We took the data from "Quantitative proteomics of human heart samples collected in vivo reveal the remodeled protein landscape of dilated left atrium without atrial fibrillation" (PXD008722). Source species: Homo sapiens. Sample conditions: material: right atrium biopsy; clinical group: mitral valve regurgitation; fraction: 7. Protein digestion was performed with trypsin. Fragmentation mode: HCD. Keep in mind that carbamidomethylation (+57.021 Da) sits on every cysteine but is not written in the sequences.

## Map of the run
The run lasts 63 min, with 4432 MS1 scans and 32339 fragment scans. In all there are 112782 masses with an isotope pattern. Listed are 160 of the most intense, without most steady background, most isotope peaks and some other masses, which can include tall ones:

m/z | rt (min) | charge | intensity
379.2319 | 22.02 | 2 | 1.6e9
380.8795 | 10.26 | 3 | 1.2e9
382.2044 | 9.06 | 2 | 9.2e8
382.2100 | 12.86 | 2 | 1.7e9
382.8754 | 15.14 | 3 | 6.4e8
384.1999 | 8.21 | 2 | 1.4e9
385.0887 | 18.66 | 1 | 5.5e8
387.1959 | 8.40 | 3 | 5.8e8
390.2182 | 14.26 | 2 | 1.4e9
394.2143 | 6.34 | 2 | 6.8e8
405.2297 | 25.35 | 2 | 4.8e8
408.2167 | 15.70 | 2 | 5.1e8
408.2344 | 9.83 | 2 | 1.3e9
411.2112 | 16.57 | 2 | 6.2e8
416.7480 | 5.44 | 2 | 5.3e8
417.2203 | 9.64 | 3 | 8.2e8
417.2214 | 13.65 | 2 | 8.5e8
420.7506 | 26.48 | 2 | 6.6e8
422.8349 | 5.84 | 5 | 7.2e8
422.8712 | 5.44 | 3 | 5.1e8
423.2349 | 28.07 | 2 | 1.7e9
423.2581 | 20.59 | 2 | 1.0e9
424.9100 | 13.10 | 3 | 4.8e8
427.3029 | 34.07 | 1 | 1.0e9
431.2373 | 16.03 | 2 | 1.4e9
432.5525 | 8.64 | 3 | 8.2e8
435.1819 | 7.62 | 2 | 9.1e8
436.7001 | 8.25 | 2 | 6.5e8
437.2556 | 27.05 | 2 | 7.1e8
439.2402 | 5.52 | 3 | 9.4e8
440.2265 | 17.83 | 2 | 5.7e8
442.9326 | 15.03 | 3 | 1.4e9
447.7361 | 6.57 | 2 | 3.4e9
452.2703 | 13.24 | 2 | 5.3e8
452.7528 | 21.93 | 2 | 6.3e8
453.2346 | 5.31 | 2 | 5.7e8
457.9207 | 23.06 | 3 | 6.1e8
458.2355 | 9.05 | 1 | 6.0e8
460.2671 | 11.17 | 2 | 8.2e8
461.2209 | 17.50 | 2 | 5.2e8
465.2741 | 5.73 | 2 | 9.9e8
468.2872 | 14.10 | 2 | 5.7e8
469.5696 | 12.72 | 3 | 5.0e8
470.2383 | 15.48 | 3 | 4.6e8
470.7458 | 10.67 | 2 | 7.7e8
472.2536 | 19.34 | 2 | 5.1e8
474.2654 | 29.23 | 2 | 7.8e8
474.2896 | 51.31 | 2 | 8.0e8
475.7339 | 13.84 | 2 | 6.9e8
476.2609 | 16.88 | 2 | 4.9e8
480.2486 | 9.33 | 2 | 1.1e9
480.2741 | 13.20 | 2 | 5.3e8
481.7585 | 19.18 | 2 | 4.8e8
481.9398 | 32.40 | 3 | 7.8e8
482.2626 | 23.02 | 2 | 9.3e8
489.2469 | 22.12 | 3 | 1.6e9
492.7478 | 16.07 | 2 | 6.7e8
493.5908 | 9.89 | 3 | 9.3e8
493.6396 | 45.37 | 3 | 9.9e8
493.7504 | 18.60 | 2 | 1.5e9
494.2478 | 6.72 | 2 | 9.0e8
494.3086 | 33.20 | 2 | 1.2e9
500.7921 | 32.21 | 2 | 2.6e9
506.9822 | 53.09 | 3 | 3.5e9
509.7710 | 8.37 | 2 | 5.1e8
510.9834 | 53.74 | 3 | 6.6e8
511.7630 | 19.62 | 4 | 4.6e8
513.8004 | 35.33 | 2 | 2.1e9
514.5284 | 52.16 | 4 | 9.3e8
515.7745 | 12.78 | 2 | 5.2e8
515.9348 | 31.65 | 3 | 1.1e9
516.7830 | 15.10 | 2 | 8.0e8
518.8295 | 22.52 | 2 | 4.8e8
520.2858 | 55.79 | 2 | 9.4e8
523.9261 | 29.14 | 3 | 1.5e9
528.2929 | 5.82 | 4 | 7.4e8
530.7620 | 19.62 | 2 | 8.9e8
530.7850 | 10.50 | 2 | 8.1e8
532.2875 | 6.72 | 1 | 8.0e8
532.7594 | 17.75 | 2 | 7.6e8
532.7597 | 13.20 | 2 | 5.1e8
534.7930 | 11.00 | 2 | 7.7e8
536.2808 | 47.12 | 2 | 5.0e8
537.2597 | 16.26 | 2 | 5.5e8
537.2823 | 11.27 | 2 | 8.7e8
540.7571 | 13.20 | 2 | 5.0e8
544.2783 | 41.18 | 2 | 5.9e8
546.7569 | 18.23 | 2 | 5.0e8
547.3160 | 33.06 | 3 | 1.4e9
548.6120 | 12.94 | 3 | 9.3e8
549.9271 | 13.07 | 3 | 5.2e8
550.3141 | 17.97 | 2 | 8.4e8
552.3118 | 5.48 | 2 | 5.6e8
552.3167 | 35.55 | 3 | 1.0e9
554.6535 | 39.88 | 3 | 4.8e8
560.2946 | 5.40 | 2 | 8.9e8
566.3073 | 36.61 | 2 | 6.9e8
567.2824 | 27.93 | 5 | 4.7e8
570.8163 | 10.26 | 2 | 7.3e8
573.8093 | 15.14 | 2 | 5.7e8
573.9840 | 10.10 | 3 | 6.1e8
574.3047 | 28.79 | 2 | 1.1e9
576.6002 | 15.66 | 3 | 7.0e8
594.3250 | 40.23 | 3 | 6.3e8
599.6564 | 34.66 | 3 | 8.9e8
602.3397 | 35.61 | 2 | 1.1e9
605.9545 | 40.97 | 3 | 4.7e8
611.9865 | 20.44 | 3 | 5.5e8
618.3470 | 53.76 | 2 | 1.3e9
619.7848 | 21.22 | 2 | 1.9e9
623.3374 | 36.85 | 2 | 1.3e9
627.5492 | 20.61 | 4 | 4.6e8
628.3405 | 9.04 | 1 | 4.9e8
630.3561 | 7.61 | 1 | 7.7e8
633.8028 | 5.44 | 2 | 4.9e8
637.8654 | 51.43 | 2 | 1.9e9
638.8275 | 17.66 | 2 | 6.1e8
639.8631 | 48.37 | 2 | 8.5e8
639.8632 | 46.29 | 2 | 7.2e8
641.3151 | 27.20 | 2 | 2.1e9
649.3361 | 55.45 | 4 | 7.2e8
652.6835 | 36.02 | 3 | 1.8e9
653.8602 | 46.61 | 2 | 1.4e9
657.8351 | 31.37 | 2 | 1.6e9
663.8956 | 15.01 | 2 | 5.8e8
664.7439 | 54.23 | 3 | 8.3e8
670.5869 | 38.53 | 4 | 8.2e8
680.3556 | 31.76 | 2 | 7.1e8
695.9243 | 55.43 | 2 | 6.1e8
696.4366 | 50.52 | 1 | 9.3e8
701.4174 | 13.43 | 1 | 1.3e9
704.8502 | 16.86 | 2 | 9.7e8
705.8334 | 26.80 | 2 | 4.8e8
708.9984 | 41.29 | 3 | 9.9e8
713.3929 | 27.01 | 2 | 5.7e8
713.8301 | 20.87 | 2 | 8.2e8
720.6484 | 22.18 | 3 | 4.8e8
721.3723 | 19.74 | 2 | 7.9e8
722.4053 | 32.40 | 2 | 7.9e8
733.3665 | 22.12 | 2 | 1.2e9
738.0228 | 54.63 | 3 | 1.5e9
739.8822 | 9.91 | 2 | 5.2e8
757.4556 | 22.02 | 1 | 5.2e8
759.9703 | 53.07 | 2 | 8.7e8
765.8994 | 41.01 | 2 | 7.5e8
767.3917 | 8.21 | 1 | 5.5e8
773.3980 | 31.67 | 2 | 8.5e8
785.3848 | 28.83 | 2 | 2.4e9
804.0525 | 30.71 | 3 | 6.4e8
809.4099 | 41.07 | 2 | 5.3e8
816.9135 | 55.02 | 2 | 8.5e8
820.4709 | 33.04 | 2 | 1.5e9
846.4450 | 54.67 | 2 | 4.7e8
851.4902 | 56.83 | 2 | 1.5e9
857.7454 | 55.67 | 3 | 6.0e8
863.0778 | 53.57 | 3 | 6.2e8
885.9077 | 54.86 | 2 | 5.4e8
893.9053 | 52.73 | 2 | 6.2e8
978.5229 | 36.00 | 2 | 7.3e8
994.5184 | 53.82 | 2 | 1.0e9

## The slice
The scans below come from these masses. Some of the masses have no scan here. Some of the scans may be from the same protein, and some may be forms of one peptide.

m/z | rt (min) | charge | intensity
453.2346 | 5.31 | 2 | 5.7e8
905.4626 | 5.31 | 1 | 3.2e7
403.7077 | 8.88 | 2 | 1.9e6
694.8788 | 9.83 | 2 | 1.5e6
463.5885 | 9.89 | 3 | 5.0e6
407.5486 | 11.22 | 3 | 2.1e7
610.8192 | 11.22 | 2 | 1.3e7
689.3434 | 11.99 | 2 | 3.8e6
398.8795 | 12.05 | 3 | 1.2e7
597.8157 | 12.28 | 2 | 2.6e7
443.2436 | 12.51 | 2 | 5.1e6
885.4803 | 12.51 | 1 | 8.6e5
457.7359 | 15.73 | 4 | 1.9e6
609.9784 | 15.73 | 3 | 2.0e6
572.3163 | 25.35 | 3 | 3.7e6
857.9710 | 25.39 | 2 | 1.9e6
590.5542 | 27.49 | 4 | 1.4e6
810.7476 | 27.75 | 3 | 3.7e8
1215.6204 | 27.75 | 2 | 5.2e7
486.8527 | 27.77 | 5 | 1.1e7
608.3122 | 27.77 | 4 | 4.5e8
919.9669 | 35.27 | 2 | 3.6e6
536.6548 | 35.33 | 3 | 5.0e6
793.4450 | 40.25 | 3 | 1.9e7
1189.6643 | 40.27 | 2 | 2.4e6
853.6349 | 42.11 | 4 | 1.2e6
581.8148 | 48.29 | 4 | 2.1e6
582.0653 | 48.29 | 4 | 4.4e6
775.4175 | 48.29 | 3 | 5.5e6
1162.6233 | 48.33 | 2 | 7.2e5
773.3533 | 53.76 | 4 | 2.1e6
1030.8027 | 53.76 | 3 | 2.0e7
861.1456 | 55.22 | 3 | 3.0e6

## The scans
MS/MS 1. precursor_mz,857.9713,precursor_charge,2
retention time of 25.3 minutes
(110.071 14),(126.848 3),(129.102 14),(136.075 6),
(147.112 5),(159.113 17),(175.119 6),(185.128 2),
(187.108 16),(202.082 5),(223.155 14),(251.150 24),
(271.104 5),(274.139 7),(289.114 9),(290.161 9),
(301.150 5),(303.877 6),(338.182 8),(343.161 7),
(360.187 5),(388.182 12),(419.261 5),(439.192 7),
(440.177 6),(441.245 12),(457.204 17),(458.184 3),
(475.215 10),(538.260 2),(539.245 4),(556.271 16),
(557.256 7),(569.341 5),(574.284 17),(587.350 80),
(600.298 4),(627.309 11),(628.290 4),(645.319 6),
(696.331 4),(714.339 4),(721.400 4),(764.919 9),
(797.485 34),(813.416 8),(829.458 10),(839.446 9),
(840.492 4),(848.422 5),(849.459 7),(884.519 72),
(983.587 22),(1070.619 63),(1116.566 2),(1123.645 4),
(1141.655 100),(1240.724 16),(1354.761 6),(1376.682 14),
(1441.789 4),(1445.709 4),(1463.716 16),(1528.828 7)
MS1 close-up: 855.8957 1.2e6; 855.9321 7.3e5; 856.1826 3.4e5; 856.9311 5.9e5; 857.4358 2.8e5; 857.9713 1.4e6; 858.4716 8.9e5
Matched peaks: y1 at 147.112 | y4 at 419.261 | y6 at 587.350 | y8 at 797.485 | y9 at 884.519 | y10 at 983.587 | y11 at 1070.619 | y12 at 1141.655 | y13 at 1240.724 | y14 at 1354.761 | y15 at 1441.789 | y15 2+ at 721.400 | y16 at 1528.828 | y16 2+ at 764.919 | b2 at 187.108 | b3 at 274.139 | b5 at 475.215 | b6 at 574.284 | b7 at 645.319 | y1-H2O at 129.102 | y6-H2O at 569.341 | y12-H2O at 1123.645 | b4-H2O at 343.161 | b5-H2O at 457.204 | b5-NH3 at 458.184 | b6-H2O at 556.271 | b6-NH3 at 557.256 | b7-H2O at 627.309 | b7-NH3 at 628.290 | b8-H2O at 714.339 | b9-H2O at 813.416 | a2 at 159.113 | precursor-NH3 2+ at 849.459 | int SN at 202.082 | int SSN-H2O at 271.104 | int SSN at 289.114 | int SNV at 301.150 | int VSSN at 388.182 | int PAGSK at 441.245
First choice: SVSSNVASVSPIPAGSKK
Match probability: 99%
Other candidates: none close
Source protein: Cytoplasmic dynein 1 light intermediate chain 1 (DYNC1LI1, Q9Y6G9)

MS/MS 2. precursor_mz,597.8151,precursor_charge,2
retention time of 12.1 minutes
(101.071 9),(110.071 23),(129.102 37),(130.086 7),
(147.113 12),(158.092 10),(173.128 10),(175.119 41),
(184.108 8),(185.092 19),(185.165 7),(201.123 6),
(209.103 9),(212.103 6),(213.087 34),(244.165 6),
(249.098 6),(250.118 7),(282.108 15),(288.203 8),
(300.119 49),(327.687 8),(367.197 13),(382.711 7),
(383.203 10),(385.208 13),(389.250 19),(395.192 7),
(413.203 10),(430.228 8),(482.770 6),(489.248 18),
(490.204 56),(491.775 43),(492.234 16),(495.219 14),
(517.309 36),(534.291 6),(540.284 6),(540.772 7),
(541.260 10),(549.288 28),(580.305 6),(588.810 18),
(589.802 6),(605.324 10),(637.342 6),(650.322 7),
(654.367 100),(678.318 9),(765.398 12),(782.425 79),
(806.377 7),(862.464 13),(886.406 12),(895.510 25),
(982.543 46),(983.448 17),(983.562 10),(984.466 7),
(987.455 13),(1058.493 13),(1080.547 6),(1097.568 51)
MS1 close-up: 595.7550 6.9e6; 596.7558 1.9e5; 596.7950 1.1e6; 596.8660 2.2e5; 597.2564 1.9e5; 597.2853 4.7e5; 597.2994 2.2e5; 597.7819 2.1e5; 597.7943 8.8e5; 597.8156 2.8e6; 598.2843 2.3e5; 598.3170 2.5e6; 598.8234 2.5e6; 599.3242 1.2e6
Matched peaks: y1 at 175.119 | y2 at 288.203 | y3 at 389.250 | y4 at 517.309 | y5 at 654.367 | y5 2+ at 327.687 | y6 at 782.425 | y7 at 895.510 | y8 at 982.543 | y8 2+ at 491.775 | y9 at 1097.568 | y9 2+ at 549.288 | b2 at 213.087 | b3 at 300.119 | b4 at 413.203 | b5 at 541.260 | b6 at 678.318 | b7 at 806.377 | y1-NH3 at 158.092 | y5-NH3 at 637.342 | y6-NH3 at 765.398 | y6-H2O 2+ at 382.711 | y6-NH3 2+ at 383.203 | y8-H2O 2+ at 482.770 | y9-NH3 at 1080.547 | y9-H2O 2+ at 540.284 | y9-NH3 2+ at 540.772 | b3-H2O at 282.108 | b4-H2O at 395.192 | a2 at 185.092 | a4 at 385.208 | a6 at 650.322 | precursor-H2O 2+ at 588.810 | int SL-CO at 173.128 | int SL at 201.123 | immonium Q at 101.071 | immonium H at 110.071
First choice: PDSLQHQTIR
Match probability: 99%
Other candidates: none close
Source protein: Cadherin-13 (CDH13, P55290)

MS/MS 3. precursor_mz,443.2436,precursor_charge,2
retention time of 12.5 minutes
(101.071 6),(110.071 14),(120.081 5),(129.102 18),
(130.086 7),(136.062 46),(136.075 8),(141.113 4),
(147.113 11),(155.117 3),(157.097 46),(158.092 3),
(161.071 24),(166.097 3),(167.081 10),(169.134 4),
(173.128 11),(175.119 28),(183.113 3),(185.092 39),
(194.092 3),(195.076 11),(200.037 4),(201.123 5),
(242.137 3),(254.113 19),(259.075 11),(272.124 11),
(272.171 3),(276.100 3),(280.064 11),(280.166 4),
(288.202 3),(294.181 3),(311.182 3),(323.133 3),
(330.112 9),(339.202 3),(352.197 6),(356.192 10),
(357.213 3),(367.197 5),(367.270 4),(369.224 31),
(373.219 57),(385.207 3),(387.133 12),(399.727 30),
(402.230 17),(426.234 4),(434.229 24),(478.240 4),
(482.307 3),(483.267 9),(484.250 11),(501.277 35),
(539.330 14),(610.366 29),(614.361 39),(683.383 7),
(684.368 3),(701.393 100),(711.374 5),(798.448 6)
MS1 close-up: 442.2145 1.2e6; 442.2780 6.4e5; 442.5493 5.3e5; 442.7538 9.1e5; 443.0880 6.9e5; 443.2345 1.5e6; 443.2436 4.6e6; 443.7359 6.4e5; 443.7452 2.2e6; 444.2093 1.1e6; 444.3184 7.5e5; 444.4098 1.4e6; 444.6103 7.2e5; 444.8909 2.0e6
Matched peaks: y1 at 175.119 | y3 at 373.219 | y4 at 501.277 | y5 at 614.361 | y6 at 701.393 | y7 at 798.448 | y7 2+ at 399.727 | b2 at 185.092 | b3 at 272.124 | b4 at 385.207 | y1-NH3 at 158.092 | y3-NH3 at 356.192 | y4-H2O at 483.267 | y4-NH3 at 484.250 | y4-H2O 2+ at 242.137 | y6-H2O at 683.383 | y6-NH3 at 684.368 | b2-H2O at 167.081 | b3-H2O at 254.113 | b4-H2O at 367.197 | a2 at 157.097 | a4 at 357.213 | int SL-CO at 173.128 | int SL-H2O at 183.113 | int SL at 201.123 | int LQP at 339.202 | int PSLQ at 426.234 | immonium Q at 101.071
First choice: SPSLQPTR
Match probability: 99%
Other candidates: none close
Source protein: Isoform 6 of Actin-binding LIM protein 1 (ABLIM1, O14639-6) (or a close relative)

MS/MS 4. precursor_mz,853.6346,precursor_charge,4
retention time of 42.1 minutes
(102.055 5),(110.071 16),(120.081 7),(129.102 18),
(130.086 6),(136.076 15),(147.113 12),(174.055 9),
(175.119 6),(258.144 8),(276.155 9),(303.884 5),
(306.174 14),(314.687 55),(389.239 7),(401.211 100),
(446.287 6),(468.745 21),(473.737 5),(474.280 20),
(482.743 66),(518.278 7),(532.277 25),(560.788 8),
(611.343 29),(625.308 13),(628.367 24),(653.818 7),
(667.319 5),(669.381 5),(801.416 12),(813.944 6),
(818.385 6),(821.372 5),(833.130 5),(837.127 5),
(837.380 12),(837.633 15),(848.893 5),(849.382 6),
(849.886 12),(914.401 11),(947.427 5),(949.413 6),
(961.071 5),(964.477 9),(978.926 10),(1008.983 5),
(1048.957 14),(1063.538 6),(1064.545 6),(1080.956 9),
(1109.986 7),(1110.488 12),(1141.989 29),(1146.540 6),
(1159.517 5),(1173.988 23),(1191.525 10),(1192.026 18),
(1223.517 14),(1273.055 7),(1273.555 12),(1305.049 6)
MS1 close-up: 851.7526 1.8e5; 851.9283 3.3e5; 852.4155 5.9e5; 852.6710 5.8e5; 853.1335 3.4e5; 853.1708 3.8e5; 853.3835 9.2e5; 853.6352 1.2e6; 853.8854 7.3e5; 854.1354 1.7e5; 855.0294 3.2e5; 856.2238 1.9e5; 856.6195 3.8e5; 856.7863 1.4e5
Matched peaks: y1 at 147.113 | y2 at 276.155 | y3 at 389.239 | y14 2+ at 821.372 | y15 2+ at 849.886 | y16 2+ at 914.401 | y17 2+ at 978.926 | b4 at 474.280 | b5 at 611.343 | b5 2+ at 306.174 | b24 3+ at 961.071 | y1-H2O at 129.102 | y1-NH3 at 130.086 | y2-H2O at 258.144 | a4 at 446.287 | precursor-CH4SO 4+ at 837.633 | precursor-NH3 4+ at 849.382 | immonium E at 102.055 | immonium H at 110.071 | immonium F at 120.081 | immonium Y at 136.076
First choice: RAFVHWYVGEGMEEGEFSEAREDM(+15.99)AALEK, carrying a sodium ion in place of a proton (+21.982 Da) at an undetermined site
Match probability: 40%
Other candidates: none close
Source protein: Tubulin alpha-1A chain (TUBA1A, Q71U36) (or a close relative), if the peptide is right

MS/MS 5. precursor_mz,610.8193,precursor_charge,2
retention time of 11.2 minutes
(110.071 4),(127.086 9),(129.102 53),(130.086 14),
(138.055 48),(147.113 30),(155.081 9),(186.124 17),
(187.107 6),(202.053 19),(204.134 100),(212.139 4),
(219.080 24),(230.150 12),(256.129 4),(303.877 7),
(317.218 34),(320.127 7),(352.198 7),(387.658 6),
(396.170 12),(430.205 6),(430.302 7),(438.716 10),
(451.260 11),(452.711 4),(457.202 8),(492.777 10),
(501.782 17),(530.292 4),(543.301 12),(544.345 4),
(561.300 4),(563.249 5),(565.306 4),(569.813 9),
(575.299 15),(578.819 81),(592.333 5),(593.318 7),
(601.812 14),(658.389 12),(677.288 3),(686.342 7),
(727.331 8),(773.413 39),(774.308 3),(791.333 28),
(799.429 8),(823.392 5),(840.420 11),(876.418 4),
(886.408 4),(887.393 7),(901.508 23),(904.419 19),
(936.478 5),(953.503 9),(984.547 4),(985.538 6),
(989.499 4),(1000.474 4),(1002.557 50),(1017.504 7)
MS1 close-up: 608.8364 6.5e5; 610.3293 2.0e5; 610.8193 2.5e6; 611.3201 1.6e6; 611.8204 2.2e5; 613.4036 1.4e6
Matched peaks: y1 at 147.113 | y2 at 204.134 | y3 at 317.218 | y4 at 430.302 | y5 at 544.345 | y6 at 658.389 | y7 at 773.413 | y8 at 901.508 | y8 2+ at 451.260 | y9 at 1002.557 | y9 2+ at 501.782 | y10 2+ at 575.299 | b2 at 219.080 | b3 at 320.127 | b5 at 563.249 | b6 at 677.288 | b7 at 791.333 | b7 2+ at 396.170 | b8 at 904.419 | b8 2+ at 452.711 | b9 at 1017.504 | y1-H2O at 129.102 | y1-NH3 at 130.086 | y2-H2O at 186.124 | y2-NH3 at 187.107 | y9-H2O at 984.547 | y9-NH3 at 985.538 | y9-H2O 2+ at 492.777 | y10-CH4SO 2+ at 543.301 | b2-CH4SO at 155.081 | b3-CH4SO at 256.129 | b7-CH4SO at 727.331 | b7-NH3 at 774.308 | b7-NH3 2+ at 387.658 | b8-CH4SO at 840.420 | b8-H2O at 886.408 | b8-NH3 at 887.393 | b9-CH4SO at 953.503 | b9-NH3 at 1000.474 | a8 at 876.418 | precursor-CH4SO 2+ at 578.819 | precursor-H2O 2+ at 601.812 | int TK-H2O at 212.139 | int TK at 230.150 | int DNNL at 457.202
First choice: AM(+15.99)TKDNNLLGK
Match probability: 99%
Other candidates: none close
Source protein: Heat shock cognate 71 kDa protein (HSPA8, P11142) (or a close relative)

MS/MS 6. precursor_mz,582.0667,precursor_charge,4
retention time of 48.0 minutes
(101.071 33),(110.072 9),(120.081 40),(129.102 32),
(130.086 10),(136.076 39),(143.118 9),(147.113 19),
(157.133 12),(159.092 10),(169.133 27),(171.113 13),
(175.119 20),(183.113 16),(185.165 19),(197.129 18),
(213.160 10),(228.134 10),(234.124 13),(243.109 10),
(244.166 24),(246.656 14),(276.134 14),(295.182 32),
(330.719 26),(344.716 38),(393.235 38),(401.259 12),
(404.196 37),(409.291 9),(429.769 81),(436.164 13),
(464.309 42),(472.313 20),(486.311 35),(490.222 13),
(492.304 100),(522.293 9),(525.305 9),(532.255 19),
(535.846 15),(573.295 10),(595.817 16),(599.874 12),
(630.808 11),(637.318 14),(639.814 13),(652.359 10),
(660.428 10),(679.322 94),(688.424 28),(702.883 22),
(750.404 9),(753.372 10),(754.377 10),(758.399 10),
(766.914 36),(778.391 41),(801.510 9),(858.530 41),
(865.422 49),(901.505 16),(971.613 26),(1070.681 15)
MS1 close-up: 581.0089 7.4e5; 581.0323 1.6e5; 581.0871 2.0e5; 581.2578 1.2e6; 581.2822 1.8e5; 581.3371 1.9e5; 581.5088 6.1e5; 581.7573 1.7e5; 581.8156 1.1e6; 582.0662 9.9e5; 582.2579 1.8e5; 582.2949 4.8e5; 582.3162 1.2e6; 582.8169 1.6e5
Matched peaks: y1 at 147.113 | y2 at 244.166 | y3 at 404.196 | y4 at 532.255 | y5 at 679.322 | y6 at 778.391 | y7 at 865.422 | b3 at 393.235 | b4 at 492.304 | b4 2+ at 246.656 | b5 2+ at 295.182 | b6 at 688.424 | b6 2+ at 344.716 | b7 at 801.510 | b7 2+ at 401.259 | b8 at 858.530 | b8 2+ at 429.769 | b9 at 971.613 | b9 2+ at 486.311 | b10 at 1070.681 | b10 2+ at 535.846 | b11 2+ at 599.874 | y1-H2O at 129.102 | y1-NH3 at 130.086 | y13-H2O 2+ at 753.372 | b2-NH3 2+ at 120.081 | a4 at 464.309 | a6 at 660.428 | int LG-CO at 143.118 | int VP-CO at 169.133 | int LG at 171.113 | int VL-CO at 185.165 | int VP at 197.129 | int VL at 213.160 | int VQ at 228.134 | int QN at 243.109 | int FQ at 276.134 | int FQC at 436.164 | immonium Q at 101.071 | immonium H at 110.072
First choice: RVHVPVLGLVQNM(+15.99)SVFQCPK picked at isotope +1
Match probability: 99%
Other candidates: none close
Source protein: Iron-sulfur cluster transfer protein NUBPL (NUBPL, Q8TB37)

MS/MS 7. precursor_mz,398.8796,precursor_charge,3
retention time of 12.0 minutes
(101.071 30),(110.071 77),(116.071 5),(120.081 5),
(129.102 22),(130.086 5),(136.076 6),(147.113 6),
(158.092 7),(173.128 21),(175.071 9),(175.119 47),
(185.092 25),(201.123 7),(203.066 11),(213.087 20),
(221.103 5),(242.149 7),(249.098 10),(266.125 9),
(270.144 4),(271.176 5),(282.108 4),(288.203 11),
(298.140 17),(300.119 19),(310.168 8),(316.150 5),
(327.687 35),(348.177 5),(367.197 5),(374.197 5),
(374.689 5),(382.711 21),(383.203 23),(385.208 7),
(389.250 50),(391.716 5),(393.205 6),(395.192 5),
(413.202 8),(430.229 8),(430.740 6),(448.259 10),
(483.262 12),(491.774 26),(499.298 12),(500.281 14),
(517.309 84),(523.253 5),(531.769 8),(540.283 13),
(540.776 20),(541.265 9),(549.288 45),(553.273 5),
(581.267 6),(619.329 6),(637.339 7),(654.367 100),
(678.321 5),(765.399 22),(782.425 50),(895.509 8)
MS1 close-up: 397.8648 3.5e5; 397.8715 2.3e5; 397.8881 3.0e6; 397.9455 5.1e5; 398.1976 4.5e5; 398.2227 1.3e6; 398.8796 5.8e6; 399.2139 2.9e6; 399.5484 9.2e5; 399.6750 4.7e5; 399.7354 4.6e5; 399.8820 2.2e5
Same neutral mass as scan 2, in a different charge state and at about the same time. Shared peaks include that scan's y3, y4, y5, y5 2+, y6, y7, y8 2+ and y9 2+.
Matched peaks: y1 at 175.119 | y2 at 288.203 | y3 at 389.250 | y4 at 517.309 | y5 at 654.367 | y5 2+ at 327.687 | y6 at 782.425 | y6 2+ at 391.716 | y7 at 895.509 | y7 2+ at 448.259 | y8 2+ at 491.774 | y9 2+ at 549.288 | b2 at 213.087 | b3 at 300.119 | b4 at 413.202 | b5 at 541.265 | b6 at 678.321 | y1-NH3 at 158.092 | y2-NH3 at 271.176 | y4-H2O at 499.298 | y4-NH3 at 500.281 | y5-NH3 at 637.339 | y6-NH3 at 765.399 | y6-H2O 2+ at 382.711 | y6-NH3 2+ at 383.203 | y8-NH3 2+ at 483.262 | y9-H2O 2+ at 540.283 | y9-NH3 2+ at 540.776 | b3-H2O at 282.108 | b4-H2O at 395.192 | b5-H2O at 523.253 | a2 at 185.092 | a4 at 385.208 | precursor-NH3 3+ at 393.205 | int SL-CO at 173.128 | int DS-CO at 175.071 | int SL at 201.123 | int DS at 203.066 | int LQ at 242.149 | int QH at 266.125 | int DSL-H2O at 298.140 | int DSL at 316.150 | immonium Q at 101.071 | immonium H at 110.071
First choice: PDSLQHQTIR
Match probability: 99%
Other candidates: none close
Source protein: Cadherin-13 (CDH13, P55290)

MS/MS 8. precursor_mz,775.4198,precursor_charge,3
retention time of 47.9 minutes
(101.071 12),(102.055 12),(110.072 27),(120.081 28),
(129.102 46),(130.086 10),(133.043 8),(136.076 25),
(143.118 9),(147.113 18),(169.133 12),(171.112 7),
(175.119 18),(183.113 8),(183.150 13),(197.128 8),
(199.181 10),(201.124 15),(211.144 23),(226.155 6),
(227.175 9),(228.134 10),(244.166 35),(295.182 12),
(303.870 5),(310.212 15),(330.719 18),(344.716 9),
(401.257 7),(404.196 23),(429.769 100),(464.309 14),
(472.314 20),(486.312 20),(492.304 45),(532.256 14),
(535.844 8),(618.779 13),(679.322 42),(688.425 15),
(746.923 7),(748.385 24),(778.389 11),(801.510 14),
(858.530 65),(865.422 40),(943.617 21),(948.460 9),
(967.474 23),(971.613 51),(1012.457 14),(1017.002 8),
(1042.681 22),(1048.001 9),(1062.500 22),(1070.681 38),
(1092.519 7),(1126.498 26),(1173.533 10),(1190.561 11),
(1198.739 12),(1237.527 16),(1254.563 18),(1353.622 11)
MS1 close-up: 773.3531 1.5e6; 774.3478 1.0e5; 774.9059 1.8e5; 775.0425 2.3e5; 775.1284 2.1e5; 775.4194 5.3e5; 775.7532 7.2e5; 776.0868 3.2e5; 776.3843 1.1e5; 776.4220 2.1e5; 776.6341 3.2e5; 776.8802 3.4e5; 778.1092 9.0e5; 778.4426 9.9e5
Matched peaks: y1 at 147.113 | y2 at 244.166 | y3 at 404.196 | y4 at 532.256 | y5 at 679.322 | y6 at 778.389 | y7 at 865.422 | y8 at 1012.457 | y9 at 1126.498 | y10 at 1254.563 | y11 at 1353.622 | b4 at 492.304 | b5 2+ at 295.182 | b6 at 688.425 | b6 2+ at 344.716 | b7 at 801.510 | b7 2+ at 401.257 | b8 at 858.530 | b8 2+ at 429.769 | b9 at 971.613 | b9 2+ at 486.312 | b10 at 1070.681 | b10 2+ at 535.844 | b11 at 1198.739 | y1-H2O at 129.102 | y1-NH3 at 130.086 | y2-H2O at 226.155 | y8-CH4SO at 948.460 | y9-CH4SO at 1062.500 | y10-CH4SO at 1190.561 | y10-NH3 at 1237.527 | y10-H2O 2+ at 618.779 | b2-NH3 2+ at 120.081 | a4 at 464.309 | a9 at 943.617 | a10 at 1042.681 | int LG-CO at 143.118 | int VP-CO at 169.133 | int LG at 171.112 | int VP at 197.128 | int VQ at 228.134 | int PVL at 310.212 | immonium Q at 101.071 | immonium H at 110.072 | immonium C(cam) at 133.043
First choice: RVHVPVLGLVQNM(+15.99)SVFQCPK
Match probability: 99%
Other candidates: none close
Source protein: Iron-sulfur cluster transfer protein NUBPL (NUBPL, Q8TB37)

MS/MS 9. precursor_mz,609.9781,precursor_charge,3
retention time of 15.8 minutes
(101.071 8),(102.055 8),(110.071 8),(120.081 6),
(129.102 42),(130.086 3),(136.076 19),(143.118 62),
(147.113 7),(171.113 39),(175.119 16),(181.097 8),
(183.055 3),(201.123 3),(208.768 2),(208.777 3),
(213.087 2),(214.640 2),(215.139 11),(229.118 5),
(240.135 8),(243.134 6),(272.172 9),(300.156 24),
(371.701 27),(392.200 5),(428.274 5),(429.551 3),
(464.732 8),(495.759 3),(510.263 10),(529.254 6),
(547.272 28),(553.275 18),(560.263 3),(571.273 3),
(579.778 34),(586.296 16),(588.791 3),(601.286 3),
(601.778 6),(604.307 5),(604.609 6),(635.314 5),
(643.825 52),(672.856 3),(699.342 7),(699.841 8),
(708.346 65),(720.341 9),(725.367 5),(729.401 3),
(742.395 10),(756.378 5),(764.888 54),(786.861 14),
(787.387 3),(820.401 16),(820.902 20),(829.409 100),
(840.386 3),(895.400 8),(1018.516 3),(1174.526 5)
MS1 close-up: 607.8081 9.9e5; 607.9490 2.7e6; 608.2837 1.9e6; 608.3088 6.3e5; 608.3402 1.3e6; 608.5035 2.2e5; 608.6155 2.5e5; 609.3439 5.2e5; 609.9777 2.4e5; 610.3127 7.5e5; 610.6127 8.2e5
Matched peaks: y1 at 175.119 | y2 at 272.172 | y3 at 428.274 | y3 2+ at 214.640 | y6 at 742.395 | y6 2+ at 371.701 | y8 2+ at 464.732 | y9 2+ at 529.254 | y10 2+ at 579.778 | y11 2+ at 643.825 | y12 2+ at 708.346 | y13 2+ at 764.888 | y13 3+ at 510.263 | y14 2+ at 829.409 | y14 3+ at 553.275 | y15 3+ at 586.296 | b2 at 171.113 | b3 at 300.156 | y6-NH3 at 725.367 | y11-NH3 2+ at 635.314 | y12-H2O 2+ at 699.342 | y13-NH3 2+ at 756.378 | y14-H2O 2+ at 820.401 | y14-NH3 2+ at 820.902 | a2 at 143.118 | precursor-NH3 3+ at 604.307 | int VE-CO at 201.123 | int EL-CO at 215.139 | int VE at 229.118 | int EL at 243.134 | immonium E at 102.055 | y12-H2O 2+ M+1 at 699.841
First choice: AVELEKTEADNAERPR
Match probability: 99%
Other candidates: none close
Source protein: Homeobox protein Nkx-2.5 (NKX2-5, P52952)

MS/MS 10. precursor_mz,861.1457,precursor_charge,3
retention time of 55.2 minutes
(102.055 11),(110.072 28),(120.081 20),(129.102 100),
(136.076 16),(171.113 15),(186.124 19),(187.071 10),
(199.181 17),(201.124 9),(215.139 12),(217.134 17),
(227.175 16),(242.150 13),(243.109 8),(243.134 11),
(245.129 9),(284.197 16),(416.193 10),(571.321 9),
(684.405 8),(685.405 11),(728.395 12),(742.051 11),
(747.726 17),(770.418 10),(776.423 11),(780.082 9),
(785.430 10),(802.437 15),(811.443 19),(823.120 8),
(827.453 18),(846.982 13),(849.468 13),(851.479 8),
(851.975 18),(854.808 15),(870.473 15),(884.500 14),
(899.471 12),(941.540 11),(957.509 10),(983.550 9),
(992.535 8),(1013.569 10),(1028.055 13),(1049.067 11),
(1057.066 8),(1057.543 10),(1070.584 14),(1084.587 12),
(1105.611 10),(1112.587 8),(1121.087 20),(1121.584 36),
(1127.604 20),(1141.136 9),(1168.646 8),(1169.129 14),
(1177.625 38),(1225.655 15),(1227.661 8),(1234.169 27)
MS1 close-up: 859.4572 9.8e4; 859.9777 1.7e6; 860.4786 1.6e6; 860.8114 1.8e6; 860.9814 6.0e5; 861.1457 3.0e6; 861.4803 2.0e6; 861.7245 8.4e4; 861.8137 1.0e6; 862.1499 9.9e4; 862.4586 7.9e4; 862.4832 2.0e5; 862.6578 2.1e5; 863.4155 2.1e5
Matched peaks: y4 2+ at 245.129 | y15 2+ at 884.500 | y20 2+ at 1177.625 | y21 2+ at 1234.169 | y21 3+ at 823.120 | b2 at 227.175 | b10 at 1168.646 | y14-NH3 2+ at 811.443 | y17-NH3 2+ at 983.550 | y20-NH3 2+ at 1169.129 | y21-NH3 2+ at 1225.655 | a2 at 199.181 | precursor-H2O 3+ at 854.808 | immonium E at 102.055
First choice: LLNQEKSELLVEQGRLQLQADR picked at isotope +1
Match probability: 55%
Other candidates: none close
Source protein: DNA repair protein RAD50 (RAD50, Q92878), if the peptide is right

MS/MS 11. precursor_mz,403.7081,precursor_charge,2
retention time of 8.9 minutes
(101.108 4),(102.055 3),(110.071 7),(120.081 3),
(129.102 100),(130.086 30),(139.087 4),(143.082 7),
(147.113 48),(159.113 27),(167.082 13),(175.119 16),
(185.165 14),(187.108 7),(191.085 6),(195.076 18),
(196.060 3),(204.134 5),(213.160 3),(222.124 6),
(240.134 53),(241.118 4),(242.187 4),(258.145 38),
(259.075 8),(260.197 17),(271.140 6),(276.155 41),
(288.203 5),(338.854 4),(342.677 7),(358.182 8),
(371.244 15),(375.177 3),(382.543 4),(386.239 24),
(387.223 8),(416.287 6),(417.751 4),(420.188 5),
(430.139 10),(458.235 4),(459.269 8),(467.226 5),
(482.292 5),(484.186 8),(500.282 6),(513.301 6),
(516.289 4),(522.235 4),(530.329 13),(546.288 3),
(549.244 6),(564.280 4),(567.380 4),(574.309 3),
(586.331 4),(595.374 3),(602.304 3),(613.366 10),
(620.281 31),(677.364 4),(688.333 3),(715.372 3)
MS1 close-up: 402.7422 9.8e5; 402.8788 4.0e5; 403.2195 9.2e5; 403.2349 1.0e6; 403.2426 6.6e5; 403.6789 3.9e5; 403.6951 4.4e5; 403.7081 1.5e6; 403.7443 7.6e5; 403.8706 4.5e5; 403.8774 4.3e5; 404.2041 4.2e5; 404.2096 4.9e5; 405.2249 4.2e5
Matched peaks: y1 at 147.113 | y2 at 260.197 | y4 at 416.287 | y5 at 530.329 | y6 at 677.364 | y1-H2O at 129.102 | y1-NH3 at 130.086 | y2-H2O at 242.187 | y5-NH3 at 513.301 | y6-CH4SO at 613.366 | b2-H2O at 259.075 | b4-H2O at 430.139 | a1 at 102.055 | immonium K at 101.108
First choice: EM(+15.99)NGVLK
Match probability: 99%
Other candidates: none close
Source protein: Malonyl-CoA decarboxylase, mitochondrial (MLYCD, O95822)

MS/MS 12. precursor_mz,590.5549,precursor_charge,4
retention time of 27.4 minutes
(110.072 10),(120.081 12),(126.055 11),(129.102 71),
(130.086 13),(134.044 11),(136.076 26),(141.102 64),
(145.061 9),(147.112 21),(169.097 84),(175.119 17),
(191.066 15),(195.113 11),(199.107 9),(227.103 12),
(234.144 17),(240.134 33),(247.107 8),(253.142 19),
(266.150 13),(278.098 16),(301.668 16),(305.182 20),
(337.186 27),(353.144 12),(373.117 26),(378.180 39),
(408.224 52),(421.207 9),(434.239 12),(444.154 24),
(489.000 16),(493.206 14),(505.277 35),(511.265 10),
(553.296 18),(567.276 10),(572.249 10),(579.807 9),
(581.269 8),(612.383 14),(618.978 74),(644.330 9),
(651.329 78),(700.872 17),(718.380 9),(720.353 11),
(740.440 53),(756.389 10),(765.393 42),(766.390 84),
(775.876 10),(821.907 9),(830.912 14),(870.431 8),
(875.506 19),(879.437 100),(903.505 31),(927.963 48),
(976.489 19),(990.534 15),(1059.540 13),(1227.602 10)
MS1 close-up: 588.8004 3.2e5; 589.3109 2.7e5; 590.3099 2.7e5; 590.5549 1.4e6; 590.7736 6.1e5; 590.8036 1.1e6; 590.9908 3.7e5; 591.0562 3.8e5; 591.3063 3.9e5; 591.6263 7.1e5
Matched peaks: y1 at 147.112 | y2 at 234.144 | y3 at 305.182 | y5 at 567.276 | y13 2+ at 766.390 | y13 3+ at 511.265 | y14 2+ at 830.912 | y15 2+ at 879.437 | y16 2+ at 927.963 | y16 3+ at 618.978 | y17 2+ at 976.489 | y17 3+ at 651.329 | b2 at 169.097 | b3 at 240.134 | b4 at 337.186 | b5 at 408.224 | b6 at 505.277 | y1-H2O at 129.102 | y1-NH3 at 130.086 | y14-H2O 2+ at 821.907 | y15-H2O 2+ at 870.431 | a2 at 141.102 | int PP at 195.113 | int PE-CO at 199.107 | int PE at 227.103 | int PAP at 266.150 | int PPPE at 421.207 | int PAPAP at 434.239 | immonium F at 120.081
First choice: APAPAPPPEPERPKEVEFDASK
Match probability: 98%
Other candidates: none close
Source protein: Myosin light chain 3 (MYL3, P08590)

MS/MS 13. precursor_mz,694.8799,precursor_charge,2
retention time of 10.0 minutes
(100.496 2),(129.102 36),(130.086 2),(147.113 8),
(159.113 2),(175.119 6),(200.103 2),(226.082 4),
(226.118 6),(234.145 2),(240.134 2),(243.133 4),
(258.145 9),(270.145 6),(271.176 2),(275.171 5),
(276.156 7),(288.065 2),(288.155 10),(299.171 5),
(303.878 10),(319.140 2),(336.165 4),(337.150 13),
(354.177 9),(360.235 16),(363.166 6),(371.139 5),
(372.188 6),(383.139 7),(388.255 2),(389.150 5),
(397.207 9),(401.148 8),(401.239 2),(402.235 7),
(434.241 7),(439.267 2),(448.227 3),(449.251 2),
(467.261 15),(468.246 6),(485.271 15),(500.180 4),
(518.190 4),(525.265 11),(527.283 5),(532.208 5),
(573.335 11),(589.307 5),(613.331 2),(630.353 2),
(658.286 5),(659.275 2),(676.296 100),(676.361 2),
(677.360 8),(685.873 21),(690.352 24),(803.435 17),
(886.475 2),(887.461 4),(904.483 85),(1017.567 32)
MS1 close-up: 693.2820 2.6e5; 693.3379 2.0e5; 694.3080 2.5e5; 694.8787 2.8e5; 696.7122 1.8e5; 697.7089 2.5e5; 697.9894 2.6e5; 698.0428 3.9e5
Matched peaks: y1 at 175.119 | y3 at 360.235 | y5 at 589.307 | y6 at 690.352 | y7 at 803.435 | y8 at 904.483 | y9 at 1017.567 | y10 2+ at 573.335 | y11 2+ at 630.353 | b3 at 372.188 | b4 at 485.271 | y8-H2O at 886.475 | y8-NH3 at 887.461 | b2-H2O at 226.082 | b3-H2O at 354.177 | b4-H2O at 467.261 | b4-NH3 at 468.246 | precursor-H2O 2+ at 685.873
First choice: ENKITITNDKGR
Match probability: 99%
Other candidates: none close
Source protein: Heat shock cognate 71 kDa protein (HSPA8, P11142) (or a close relative)

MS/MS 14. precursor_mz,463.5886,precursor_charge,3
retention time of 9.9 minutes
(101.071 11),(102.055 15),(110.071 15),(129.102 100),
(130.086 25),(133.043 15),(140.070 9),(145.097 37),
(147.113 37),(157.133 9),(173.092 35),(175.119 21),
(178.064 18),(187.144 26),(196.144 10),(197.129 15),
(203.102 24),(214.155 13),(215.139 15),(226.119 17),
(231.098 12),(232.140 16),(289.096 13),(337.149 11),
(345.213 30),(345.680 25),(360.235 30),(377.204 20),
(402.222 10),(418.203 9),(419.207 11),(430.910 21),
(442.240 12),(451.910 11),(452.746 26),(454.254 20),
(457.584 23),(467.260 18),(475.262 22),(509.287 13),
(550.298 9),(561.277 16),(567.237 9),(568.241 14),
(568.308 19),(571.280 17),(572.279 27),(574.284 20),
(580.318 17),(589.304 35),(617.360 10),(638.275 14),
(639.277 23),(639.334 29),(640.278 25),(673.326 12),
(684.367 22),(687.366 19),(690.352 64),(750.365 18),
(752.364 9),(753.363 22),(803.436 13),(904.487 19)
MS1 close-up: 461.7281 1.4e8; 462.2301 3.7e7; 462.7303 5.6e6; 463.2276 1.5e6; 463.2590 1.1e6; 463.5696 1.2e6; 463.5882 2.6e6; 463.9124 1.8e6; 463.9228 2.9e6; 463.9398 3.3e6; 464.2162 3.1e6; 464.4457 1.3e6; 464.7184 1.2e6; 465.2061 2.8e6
Same neutral mass as scan 13, at another charge and at about the same time. Shared peaks include scan 13's y1, y3, y5, y6, y7 and y8.
Matched peaks: y1 at 175.119 | y2 at 232.140 | y3 at 360.235 | y4 at 475.262 | y5 at 589.304 | y6 at 690.352 | y6 2+ at 345.680 | y7 at 803.436 | y7 2+ at 402.222 | y8 at 904.487 | y8 2+ at 452.746 | y9 2+ at 509.287 | y5-NH3 at 572.279 | y6-NH3 at 673.326 | b4-H2O at 467.260 | b5-H2O at 568.308 | a1 at 102.055 | precursor-H2O 3+ at 457.584
First choice: ENKITITNDKGR
Match probability: 99%
Other candidates: none close
Source protein: Heat shock cognate 71 kDa protein (HSPA8, P11142) (or a close relative)

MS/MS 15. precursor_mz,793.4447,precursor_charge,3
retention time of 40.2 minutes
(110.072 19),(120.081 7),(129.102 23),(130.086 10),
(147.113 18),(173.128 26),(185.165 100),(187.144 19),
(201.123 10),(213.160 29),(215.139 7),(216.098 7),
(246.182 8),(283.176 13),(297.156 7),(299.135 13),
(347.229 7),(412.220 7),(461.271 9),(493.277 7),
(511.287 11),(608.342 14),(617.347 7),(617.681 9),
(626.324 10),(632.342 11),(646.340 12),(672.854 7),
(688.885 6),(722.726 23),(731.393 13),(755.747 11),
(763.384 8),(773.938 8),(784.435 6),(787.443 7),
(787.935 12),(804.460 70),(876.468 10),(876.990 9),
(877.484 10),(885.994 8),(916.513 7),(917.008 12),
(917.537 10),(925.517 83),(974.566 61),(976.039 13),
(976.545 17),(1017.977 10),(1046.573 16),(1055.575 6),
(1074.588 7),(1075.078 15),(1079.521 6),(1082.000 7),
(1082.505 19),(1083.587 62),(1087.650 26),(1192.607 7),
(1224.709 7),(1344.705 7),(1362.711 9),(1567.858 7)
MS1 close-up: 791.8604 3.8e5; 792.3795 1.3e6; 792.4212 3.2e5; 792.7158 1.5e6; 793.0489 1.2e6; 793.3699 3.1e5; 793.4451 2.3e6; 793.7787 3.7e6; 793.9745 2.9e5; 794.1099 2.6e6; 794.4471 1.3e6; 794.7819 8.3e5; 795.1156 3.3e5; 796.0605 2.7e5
Matched peaks: y1 at 147.113 | y2 at 246.182 | y3 at 347.229 | y4 at 461.271 | y5 at 608.342 | y7 at 804.460 | y8 at 917.537 | y9 at 974.566 | y10 at 1087.650 | y11 at 1224.709 | y15 at 1567.858 | y15 2+ at 784.435 | y17 2+ at 876.990 | y19 2+ at 976.039 | y22 2+ at 1083.587 | y22 3+ at 722.726 | y23 3+ at 755.747 | b2 at 213.160 | b11 at 925.517 | b14 2+ at 646.340 | b16 2+ at 731.393 | b17 2+ at 787.935 | b19 2+ at 885.994 | y1-H2O at 129.102 | y1-NH3 at 130.086 | y18-H2O 2+ at 916.513 | y18-NH3 2+ at 917.008 | y22-H2O 2+ at 1074.588 | y22-NH3 2+ at 1075.078 | b6-H2O at 511.287 | b19-NH3 2+ at 877.484 | a2 at 185.165 | precursor-H2O 3+ at 787.443 | int TV-CO at 173.128 | int TV at 201.123 | int NT at 216.098 | int PGK at 283.176 | immonium H at 110.072 | immonium F at 120.081 | y19 2+ M+1 at 976.545
First choice: LVGGTTPGKGGQTHLGLPVFNTVK
Match probability: 99%
Other candidates: none close
Source protein: Succinate--CoA ligase [ADP/GDP-forming] subunit alpha, mitochondrial (SUCLG1, P53597)

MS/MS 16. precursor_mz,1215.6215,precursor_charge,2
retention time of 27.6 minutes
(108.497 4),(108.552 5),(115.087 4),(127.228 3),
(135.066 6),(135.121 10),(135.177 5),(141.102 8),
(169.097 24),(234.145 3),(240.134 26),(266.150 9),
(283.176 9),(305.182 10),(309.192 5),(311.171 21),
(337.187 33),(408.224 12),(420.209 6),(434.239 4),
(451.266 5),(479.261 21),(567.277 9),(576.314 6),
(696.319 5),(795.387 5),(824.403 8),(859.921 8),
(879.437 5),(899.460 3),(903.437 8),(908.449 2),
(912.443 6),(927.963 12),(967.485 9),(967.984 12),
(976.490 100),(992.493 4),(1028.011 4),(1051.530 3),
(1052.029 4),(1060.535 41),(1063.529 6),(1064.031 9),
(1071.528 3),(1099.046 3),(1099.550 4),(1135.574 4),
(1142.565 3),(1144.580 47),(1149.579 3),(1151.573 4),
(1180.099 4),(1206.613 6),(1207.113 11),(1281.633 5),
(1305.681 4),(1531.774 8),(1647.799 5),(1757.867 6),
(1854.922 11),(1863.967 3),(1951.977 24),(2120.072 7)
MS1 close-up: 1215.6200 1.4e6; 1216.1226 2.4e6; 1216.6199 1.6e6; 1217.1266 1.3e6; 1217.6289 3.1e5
Against scan 12, this peptide measures about 71.04 Da heavier. Recurring here: that scan's y2, y3, y5, y15 2+, y16 2+ and y17 2+. Shifted by that mass: that scan's b2 to 240.134 (b3 here), b3 to 311.171 (b4 here), b4 to 408.224 (b5 here), b5 to 479.261 (b6 here), b6 to 576.314 (b7 here).
Matched peaks: y2 at 234.145 | y3 at 305.182 | y4 at 420.209 | y5 at 567.277 | y6 at 696.319 | y7 at 795.387 | y10 at 1149.579 | y11 at 1305.681 | y13 at 1531.774 | y15 at 1757.867 | y15 2+ at 879.437 | y16 at 1854.922 | y16 2+ at 927.963 | y17 at 1951.977 | y17 2+ at 976.490 | y19 at 2120.072 | y19 2+ at 1060.535 | y21 2+ at 1144.580 | y22 2+ at 1180.099 | b3 at 240.134 | b4 at 311.171 | b5 at 408.224 | b6 at 479.261 | b7 at 576.314 | b10 at 899.460 | b18 at 1863.967 | b20 2+ at 1063.529 | b21 2+ at 1099.046 | b22 2+ at 1142.565 | y17-H2O 2+ at 967.485 | y17-NH3 2+ at 967.984 | y19-H2O 2+ at 1051.530 | y19-NH3 2+ at 1052.029 | y21-H2O 2+ at 1135.574 | a2 at 115.087 | a4 at 283.176 | a6 at 451.266 | precursor-H2O 2+ at 1206.613 | precursor-NH3 2+ at 1207.113 | int AP-CO at 141.102 | int AP at 169.097 | int PAP at 266.150 | int APAP at 337.187 | int PAPAP at 434.239 | b20 2+ M+1 at 1064.031 | b21 2+ M+1 at 1099.550
First choice: AAPAPAPPPEPERPKEVEFDASK
Match probability: 99%
Other candidates: none close
Source protein: Myosin light chain 3 (MYL3, P08590)

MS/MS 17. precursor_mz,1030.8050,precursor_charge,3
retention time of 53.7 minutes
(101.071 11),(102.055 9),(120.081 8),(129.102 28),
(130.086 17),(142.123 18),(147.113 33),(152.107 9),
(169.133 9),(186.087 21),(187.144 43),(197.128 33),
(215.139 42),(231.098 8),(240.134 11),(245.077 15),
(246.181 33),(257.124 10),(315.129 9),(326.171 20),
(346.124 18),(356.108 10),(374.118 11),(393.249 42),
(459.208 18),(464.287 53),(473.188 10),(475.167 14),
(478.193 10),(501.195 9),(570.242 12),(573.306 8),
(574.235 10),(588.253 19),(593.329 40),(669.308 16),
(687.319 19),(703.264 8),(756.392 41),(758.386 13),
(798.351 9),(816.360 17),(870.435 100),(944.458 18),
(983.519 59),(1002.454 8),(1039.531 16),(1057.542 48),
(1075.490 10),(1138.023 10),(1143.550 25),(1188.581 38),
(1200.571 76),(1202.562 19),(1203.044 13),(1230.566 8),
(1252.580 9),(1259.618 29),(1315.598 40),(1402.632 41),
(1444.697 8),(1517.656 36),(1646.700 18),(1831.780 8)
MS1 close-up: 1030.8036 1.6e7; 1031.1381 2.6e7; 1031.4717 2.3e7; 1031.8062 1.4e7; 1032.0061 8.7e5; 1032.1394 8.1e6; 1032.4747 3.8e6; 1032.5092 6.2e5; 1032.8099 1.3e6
Matched peaks: y1 at 147.113 | y2 at 246.181 | y3 at 393.249 | y3 2+ at 197.128 | y4 at 464.287 | y5 at 593.329 | y6 at 756.392 | y7 at 870.435 | y8 at 983.519 | y9 at 1143.550 | y10 at 1200.571 | y11 at 1315.598 | y12 at 1402.632 | y13 at 1517.656 | y14 at 1646.700 | y16 at 1831.780 | y20 2+ at 1138.023 | b2 at 215.139 | b4 at 459.208 | b5 at 588.253 | b6 at 687.319 | b7 at 816.360 | b8 at 944.458 | b9 at 1057.542 | b10 at 1188.581 | b11 at 1259.618 | b13 at 1444.697 | y1-H2O at 129.102 | y1-NH3 at 130.086 | b3-H2O at 326.171 | b5-H2O at 570.242 | b6-H2O at 669.308 | b7-H2O at 798.351 | b9-H2O at 1039.531 | a2 at 187.144 | int GQ at 186.087 | int TE at 231.098 | int ED at 245.077 | int AGQ at 257.124 | int GQE at 315.129 | int TED at 346.124 | int EDE-H2O at 356.108 | int EDE at 374.118 | int EDEV at 473.188 | int TEDE at 475.167 | int NYEA at 478.193 | immonium Q at 101.071 | immonium E at 102.055 | immonium F at 120.081
First choice: LTEDEVEKLMAGQEDSN(+0.98)GCINYEAFVK
Match probability: 99%
Other candidates: none close
Source protein: Myosin light chain 3 (MYL3, P08590)

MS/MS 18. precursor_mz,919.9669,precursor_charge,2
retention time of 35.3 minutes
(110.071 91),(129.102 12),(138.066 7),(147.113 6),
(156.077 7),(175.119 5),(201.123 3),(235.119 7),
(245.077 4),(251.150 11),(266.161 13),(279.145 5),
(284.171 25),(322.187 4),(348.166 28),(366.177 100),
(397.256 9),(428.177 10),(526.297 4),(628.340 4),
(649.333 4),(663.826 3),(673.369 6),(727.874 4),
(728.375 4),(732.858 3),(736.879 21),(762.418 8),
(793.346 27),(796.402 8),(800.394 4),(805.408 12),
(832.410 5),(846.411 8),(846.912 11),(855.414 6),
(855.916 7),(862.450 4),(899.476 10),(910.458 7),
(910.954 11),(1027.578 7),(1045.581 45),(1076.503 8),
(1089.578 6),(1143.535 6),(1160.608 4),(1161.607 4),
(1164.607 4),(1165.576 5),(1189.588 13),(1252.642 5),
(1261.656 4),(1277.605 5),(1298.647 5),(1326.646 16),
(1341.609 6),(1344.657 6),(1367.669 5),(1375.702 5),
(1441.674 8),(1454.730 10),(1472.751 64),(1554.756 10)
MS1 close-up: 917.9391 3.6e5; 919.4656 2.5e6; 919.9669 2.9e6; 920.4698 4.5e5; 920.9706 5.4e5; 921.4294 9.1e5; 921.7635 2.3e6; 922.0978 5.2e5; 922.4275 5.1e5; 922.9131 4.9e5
Matched peaks: y1 at 147.113 | y2 at 284.171 | y3 at 397.256 | y4 at 526.297 | y5 at 673.369 | y8 at 1045.581 | y9 at 1160.608 | y10 at 1261.656 | y11 at 1375.702 | y12 at 1472.751 | y12 2+ at 736.879 | y13 2+ at 805.408 | b3 at 366.177 | b7 at 793.346 | b12 at 1441.674 | b13 at 1554.756 | b14 2+ at 846.411 | y1-H2O at 129.102 | y2-H2O at 266.161 | y8-H2O at 1027.578 | y12-H2O at 1454.730 | y12-H2O 2+ at 727.874 | y13-H2O 2+ at 796.402 | b3-H2O at 348.166 | a2 at 201.123 | precursor-H2O 2+ at 910.458 | precursor-NH3 2+ at 910.954 | int HP at 235.119 | int LH at 251.150 | int PNTD at 428.177 | int PFKFE at 649.333 | int PFKFEI at 762.418 | immonium H at 110.071 | y12-H2O 2+ M+1 at 728.375 | b14 2+ M+1 at 846.912 | y9 M+1 at 1161.607
First choice: DLHPNTDPFKFEIHK picked at isotope +1
Match probability: 99%
Other candidates: none close
Source protein: Cadherin-13 (CDH13, P55290)

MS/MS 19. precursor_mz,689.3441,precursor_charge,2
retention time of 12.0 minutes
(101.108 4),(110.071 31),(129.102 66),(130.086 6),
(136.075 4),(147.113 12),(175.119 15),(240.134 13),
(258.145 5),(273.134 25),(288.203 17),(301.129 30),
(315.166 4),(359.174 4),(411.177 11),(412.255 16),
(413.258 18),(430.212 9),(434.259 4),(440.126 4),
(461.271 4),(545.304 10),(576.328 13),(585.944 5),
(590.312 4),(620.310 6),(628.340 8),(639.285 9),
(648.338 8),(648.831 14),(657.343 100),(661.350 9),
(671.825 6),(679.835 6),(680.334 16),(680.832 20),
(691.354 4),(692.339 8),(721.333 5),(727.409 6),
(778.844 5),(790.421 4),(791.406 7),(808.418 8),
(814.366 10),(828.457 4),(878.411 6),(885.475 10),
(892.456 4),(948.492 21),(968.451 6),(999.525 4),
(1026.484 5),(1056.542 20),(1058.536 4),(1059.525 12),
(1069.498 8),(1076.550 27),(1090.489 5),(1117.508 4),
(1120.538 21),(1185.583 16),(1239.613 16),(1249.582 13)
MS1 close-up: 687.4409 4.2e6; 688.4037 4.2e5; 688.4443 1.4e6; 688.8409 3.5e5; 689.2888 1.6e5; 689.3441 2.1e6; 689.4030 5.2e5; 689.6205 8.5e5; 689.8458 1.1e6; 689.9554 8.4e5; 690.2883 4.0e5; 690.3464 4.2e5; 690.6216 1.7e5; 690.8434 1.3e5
Matched peaks: y1 at 175.119 | y2 at 288.203 | y5 at 545.304 | y6 at 692.339 | y7 at 791.406 | y8 at 892.456 | y11 at 1120.538 | y12 at 1249.582 | b2 at 258.145 | b3 at 315.166 | b11 at 1090.489 | y6-CH4SO at 628.340 | y7-CH4SO at 727.409 | y8-CH4SO at 828.457 | y9-CH4SO at 885.475 | y10-CH4SO at 999.525 | y11-CH4SO at 1056.542 | y12-CH4SO at 1185.583 | b2-H2O at 240.134 | b11-CH4SO at 1026.484 | a1 at 101.108 | precursor-CH4SO 2+ at 657.343 | precursor-H2O 2+ at 680.334 | precursor-NH3 2+ at 680.832
First choice: KEGNGTVM(+15.99)GAELR
Match probability: 98%
Other candidates: none close
Source protein: Myosin light chain 3 (MYL3, P08590) (or a close relative)

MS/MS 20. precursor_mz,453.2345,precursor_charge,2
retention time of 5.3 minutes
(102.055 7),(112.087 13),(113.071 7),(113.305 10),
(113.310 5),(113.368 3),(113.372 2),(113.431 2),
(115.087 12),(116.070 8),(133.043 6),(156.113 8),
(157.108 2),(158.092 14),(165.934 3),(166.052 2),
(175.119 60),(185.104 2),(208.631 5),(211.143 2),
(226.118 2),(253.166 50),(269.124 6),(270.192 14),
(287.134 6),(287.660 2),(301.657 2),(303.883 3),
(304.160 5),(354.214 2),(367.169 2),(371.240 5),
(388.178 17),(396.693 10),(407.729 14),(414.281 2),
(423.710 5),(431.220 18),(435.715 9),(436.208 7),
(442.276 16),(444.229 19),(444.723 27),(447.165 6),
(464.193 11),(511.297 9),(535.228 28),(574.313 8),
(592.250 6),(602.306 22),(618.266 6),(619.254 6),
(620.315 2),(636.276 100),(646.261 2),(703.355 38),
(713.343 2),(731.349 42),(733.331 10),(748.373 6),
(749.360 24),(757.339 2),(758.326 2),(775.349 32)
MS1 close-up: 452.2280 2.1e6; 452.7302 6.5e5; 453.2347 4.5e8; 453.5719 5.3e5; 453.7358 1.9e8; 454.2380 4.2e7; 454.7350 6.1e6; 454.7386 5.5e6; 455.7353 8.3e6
Matched peaks: y1 at 175.119 | y2 at 304.160 | y3 at 464.193 | y4 at 535.228 | y5 at 636.276 | y6 2+ at 396.693 | b2 at 270.192 | b3 at 371.240 | b4 at 442.276 | b5 at 602.306 | b5 2+ at 301.657 | b6 at 731.349 | y1-H2O at 157.108 | y1-NH3 at 158.092 | y2-NH3 at 287.134 | y3-NH3 at 447.165 | y5-H2O at 618.266 | y5-NH3 at 619.254 | y6-NH3 at 775.349 | y6-NH3 2+ at 388.178 | b2-NH3 at 253.166 | b3-NH3 at 354.214 | b6-H2O at 713.343 | a4 at 414.281 | a5 at 574.313 | a6 at 703.355 | precursor-H2O 2+ at 444.229 | precursor-NH3 2+ at 444.723 | immonium E at 102.055 | immonium R-NH3 at 112.087 | immonium C(cam) at 133.043
First choice: LRTACER
Match probability: 99%
Other candidates: none close
Source protein: Heat shock cognate 71 kDa protein (HSPA8, P11142) (or a close relative)

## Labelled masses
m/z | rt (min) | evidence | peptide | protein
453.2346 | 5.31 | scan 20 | LRTACER | HSPA8 (or a close relative)
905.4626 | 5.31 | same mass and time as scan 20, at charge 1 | LRTACER | HSPA8 (or a close relative)
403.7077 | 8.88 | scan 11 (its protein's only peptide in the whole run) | EM(+15.99)NGVLK | MLYCD (rests on one peptide)
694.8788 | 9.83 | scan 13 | ENKITITNDKGR | HSPA8 (or a close relative)
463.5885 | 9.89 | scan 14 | ENKITITNDKGR | HSPA8 (or a close relative)
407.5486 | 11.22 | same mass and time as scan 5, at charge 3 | AM(+15.99)TKDNNLLGK | HSPA8 (or a close relative)
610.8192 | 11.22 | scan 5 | AM(+15.99)TKDNNLLGK | HSPA8 (or a close relative)
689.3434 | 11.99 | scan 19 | KEGNGTVM(+15.99)GAELR | MYL3 (or a close relative)
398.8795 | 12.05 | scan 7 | PDSLQHQTIR | CDH13
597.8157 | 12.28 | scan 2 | PDSLQHQTIR | CDH13
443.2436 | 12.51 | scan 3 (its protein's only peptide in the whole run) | SPSLQPTR | ABLIM1 (or a close relative) (rests on one peptide)
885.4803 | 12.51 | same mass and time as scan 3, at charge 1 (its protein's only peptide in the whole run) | SPSLQPTR | ABLIM1 (or a close relative) (rests on one peptide)
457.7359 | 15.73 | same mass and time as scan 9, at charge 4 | AVELEKTEADNAERPR | NKX2-5
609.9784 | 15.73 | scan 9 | AVELEKTEADNAERPR | NKX2-5
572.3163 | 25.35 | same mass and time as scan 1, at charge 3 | SVSSNVASVSPIPAGSKK | DYNC1LI1
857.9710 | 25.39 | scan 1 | SVSSNVASVSPIPAGSKK | DYNC1LI1
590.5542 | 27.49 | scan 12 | APAPAPPPEPERPKEVEFDASK | MYL3
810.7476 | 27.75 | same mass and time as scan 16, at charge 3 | AAPAPAPPPEPERPKEVEFDASK | MYL3
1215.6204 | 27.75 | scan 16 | AAPAPAPPPEPERPKEVEFDASK | MYL3
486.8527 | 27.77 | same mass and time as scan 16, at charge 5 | AAPAPAPPPEPERPKEVEFDASK | MYL3
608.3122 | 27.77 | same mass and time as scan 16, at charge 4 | AAPAPAPPPEPERPKEVEFDASK | MYL3
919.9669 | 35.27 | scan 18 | DLHPNTDPFKFEIHK picked at isotope +1 | CDH13
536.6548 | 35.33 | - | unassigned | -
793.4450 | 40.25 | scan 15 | LVGGTTPGKGGQTHLGLPVFNTVK | SUCLG1
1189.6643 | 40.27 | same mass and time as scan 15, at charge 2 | LVGGTTPGKGGQTHLGLPVFNTVK | SUCLG1
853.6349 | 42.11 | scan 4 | RAFVHWYVGEGMEEGEFSEAREDM(+15.99)AALEK + a sodium ion in place of a proton (+21.982 Da) (site open) (only a guess) | TUBA1A (or a close relative), if the peptide is right
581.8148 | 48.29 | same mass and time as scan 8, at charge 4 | RVHVPVLGLVQNM(+15.99)SVFQCPK | NUBPL
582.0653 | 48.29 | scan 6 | RVHVPVLGLVQNM(+15.99)SVFQCPK picked at isotope +1 | NUBPL
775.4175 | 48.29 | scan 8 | RVHVPVLGLVQNM(+15.99)SVFQCPK | NUBPL
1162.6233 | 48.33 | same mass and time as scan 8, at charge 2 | RVHVPVLGLVQNM(+15.99)SVFQCPK | NUBPL
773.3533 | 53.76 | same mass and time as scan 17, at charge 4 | LTEDEVEKLMAGQEDSN(+0.98)GCINYEAFVK | MYL3
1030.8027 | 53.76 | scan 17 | LTEDEVEKLMAGQEDSN(+0.98)GCINYEAFVK | MYL3
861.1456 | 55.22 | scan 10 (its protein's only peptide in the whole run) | LLNQEKSELLVEQGRLQLQADR picked at isotope +1 (uncertain) | RAD50, if the peptide is right (rests on one peptide)

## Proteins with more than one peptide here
- Scans 2, 7 and 18: 2 peptides of Cadherin-13 (CDH13, P55290). These scans cover residues 504-513 and 610-624 of its 713 residues.
- Scans 5, 13, 14 and 20: 3 peptides of Heat shock cognate 71 kDa protein (HSPA8, P11142). These scans cover residues 263-269, 448-458 and 498-509 of its 646 residues. Each could also come from a close relative.
- Scans 12, 16, 17 and 19: 4 peptides of Myosin light chain 3 (MYL3, P08590). These scans cover residues 19-41, 142-154 and 164-190 of its 195 residues. 1 of the peptides could also come from a close relative.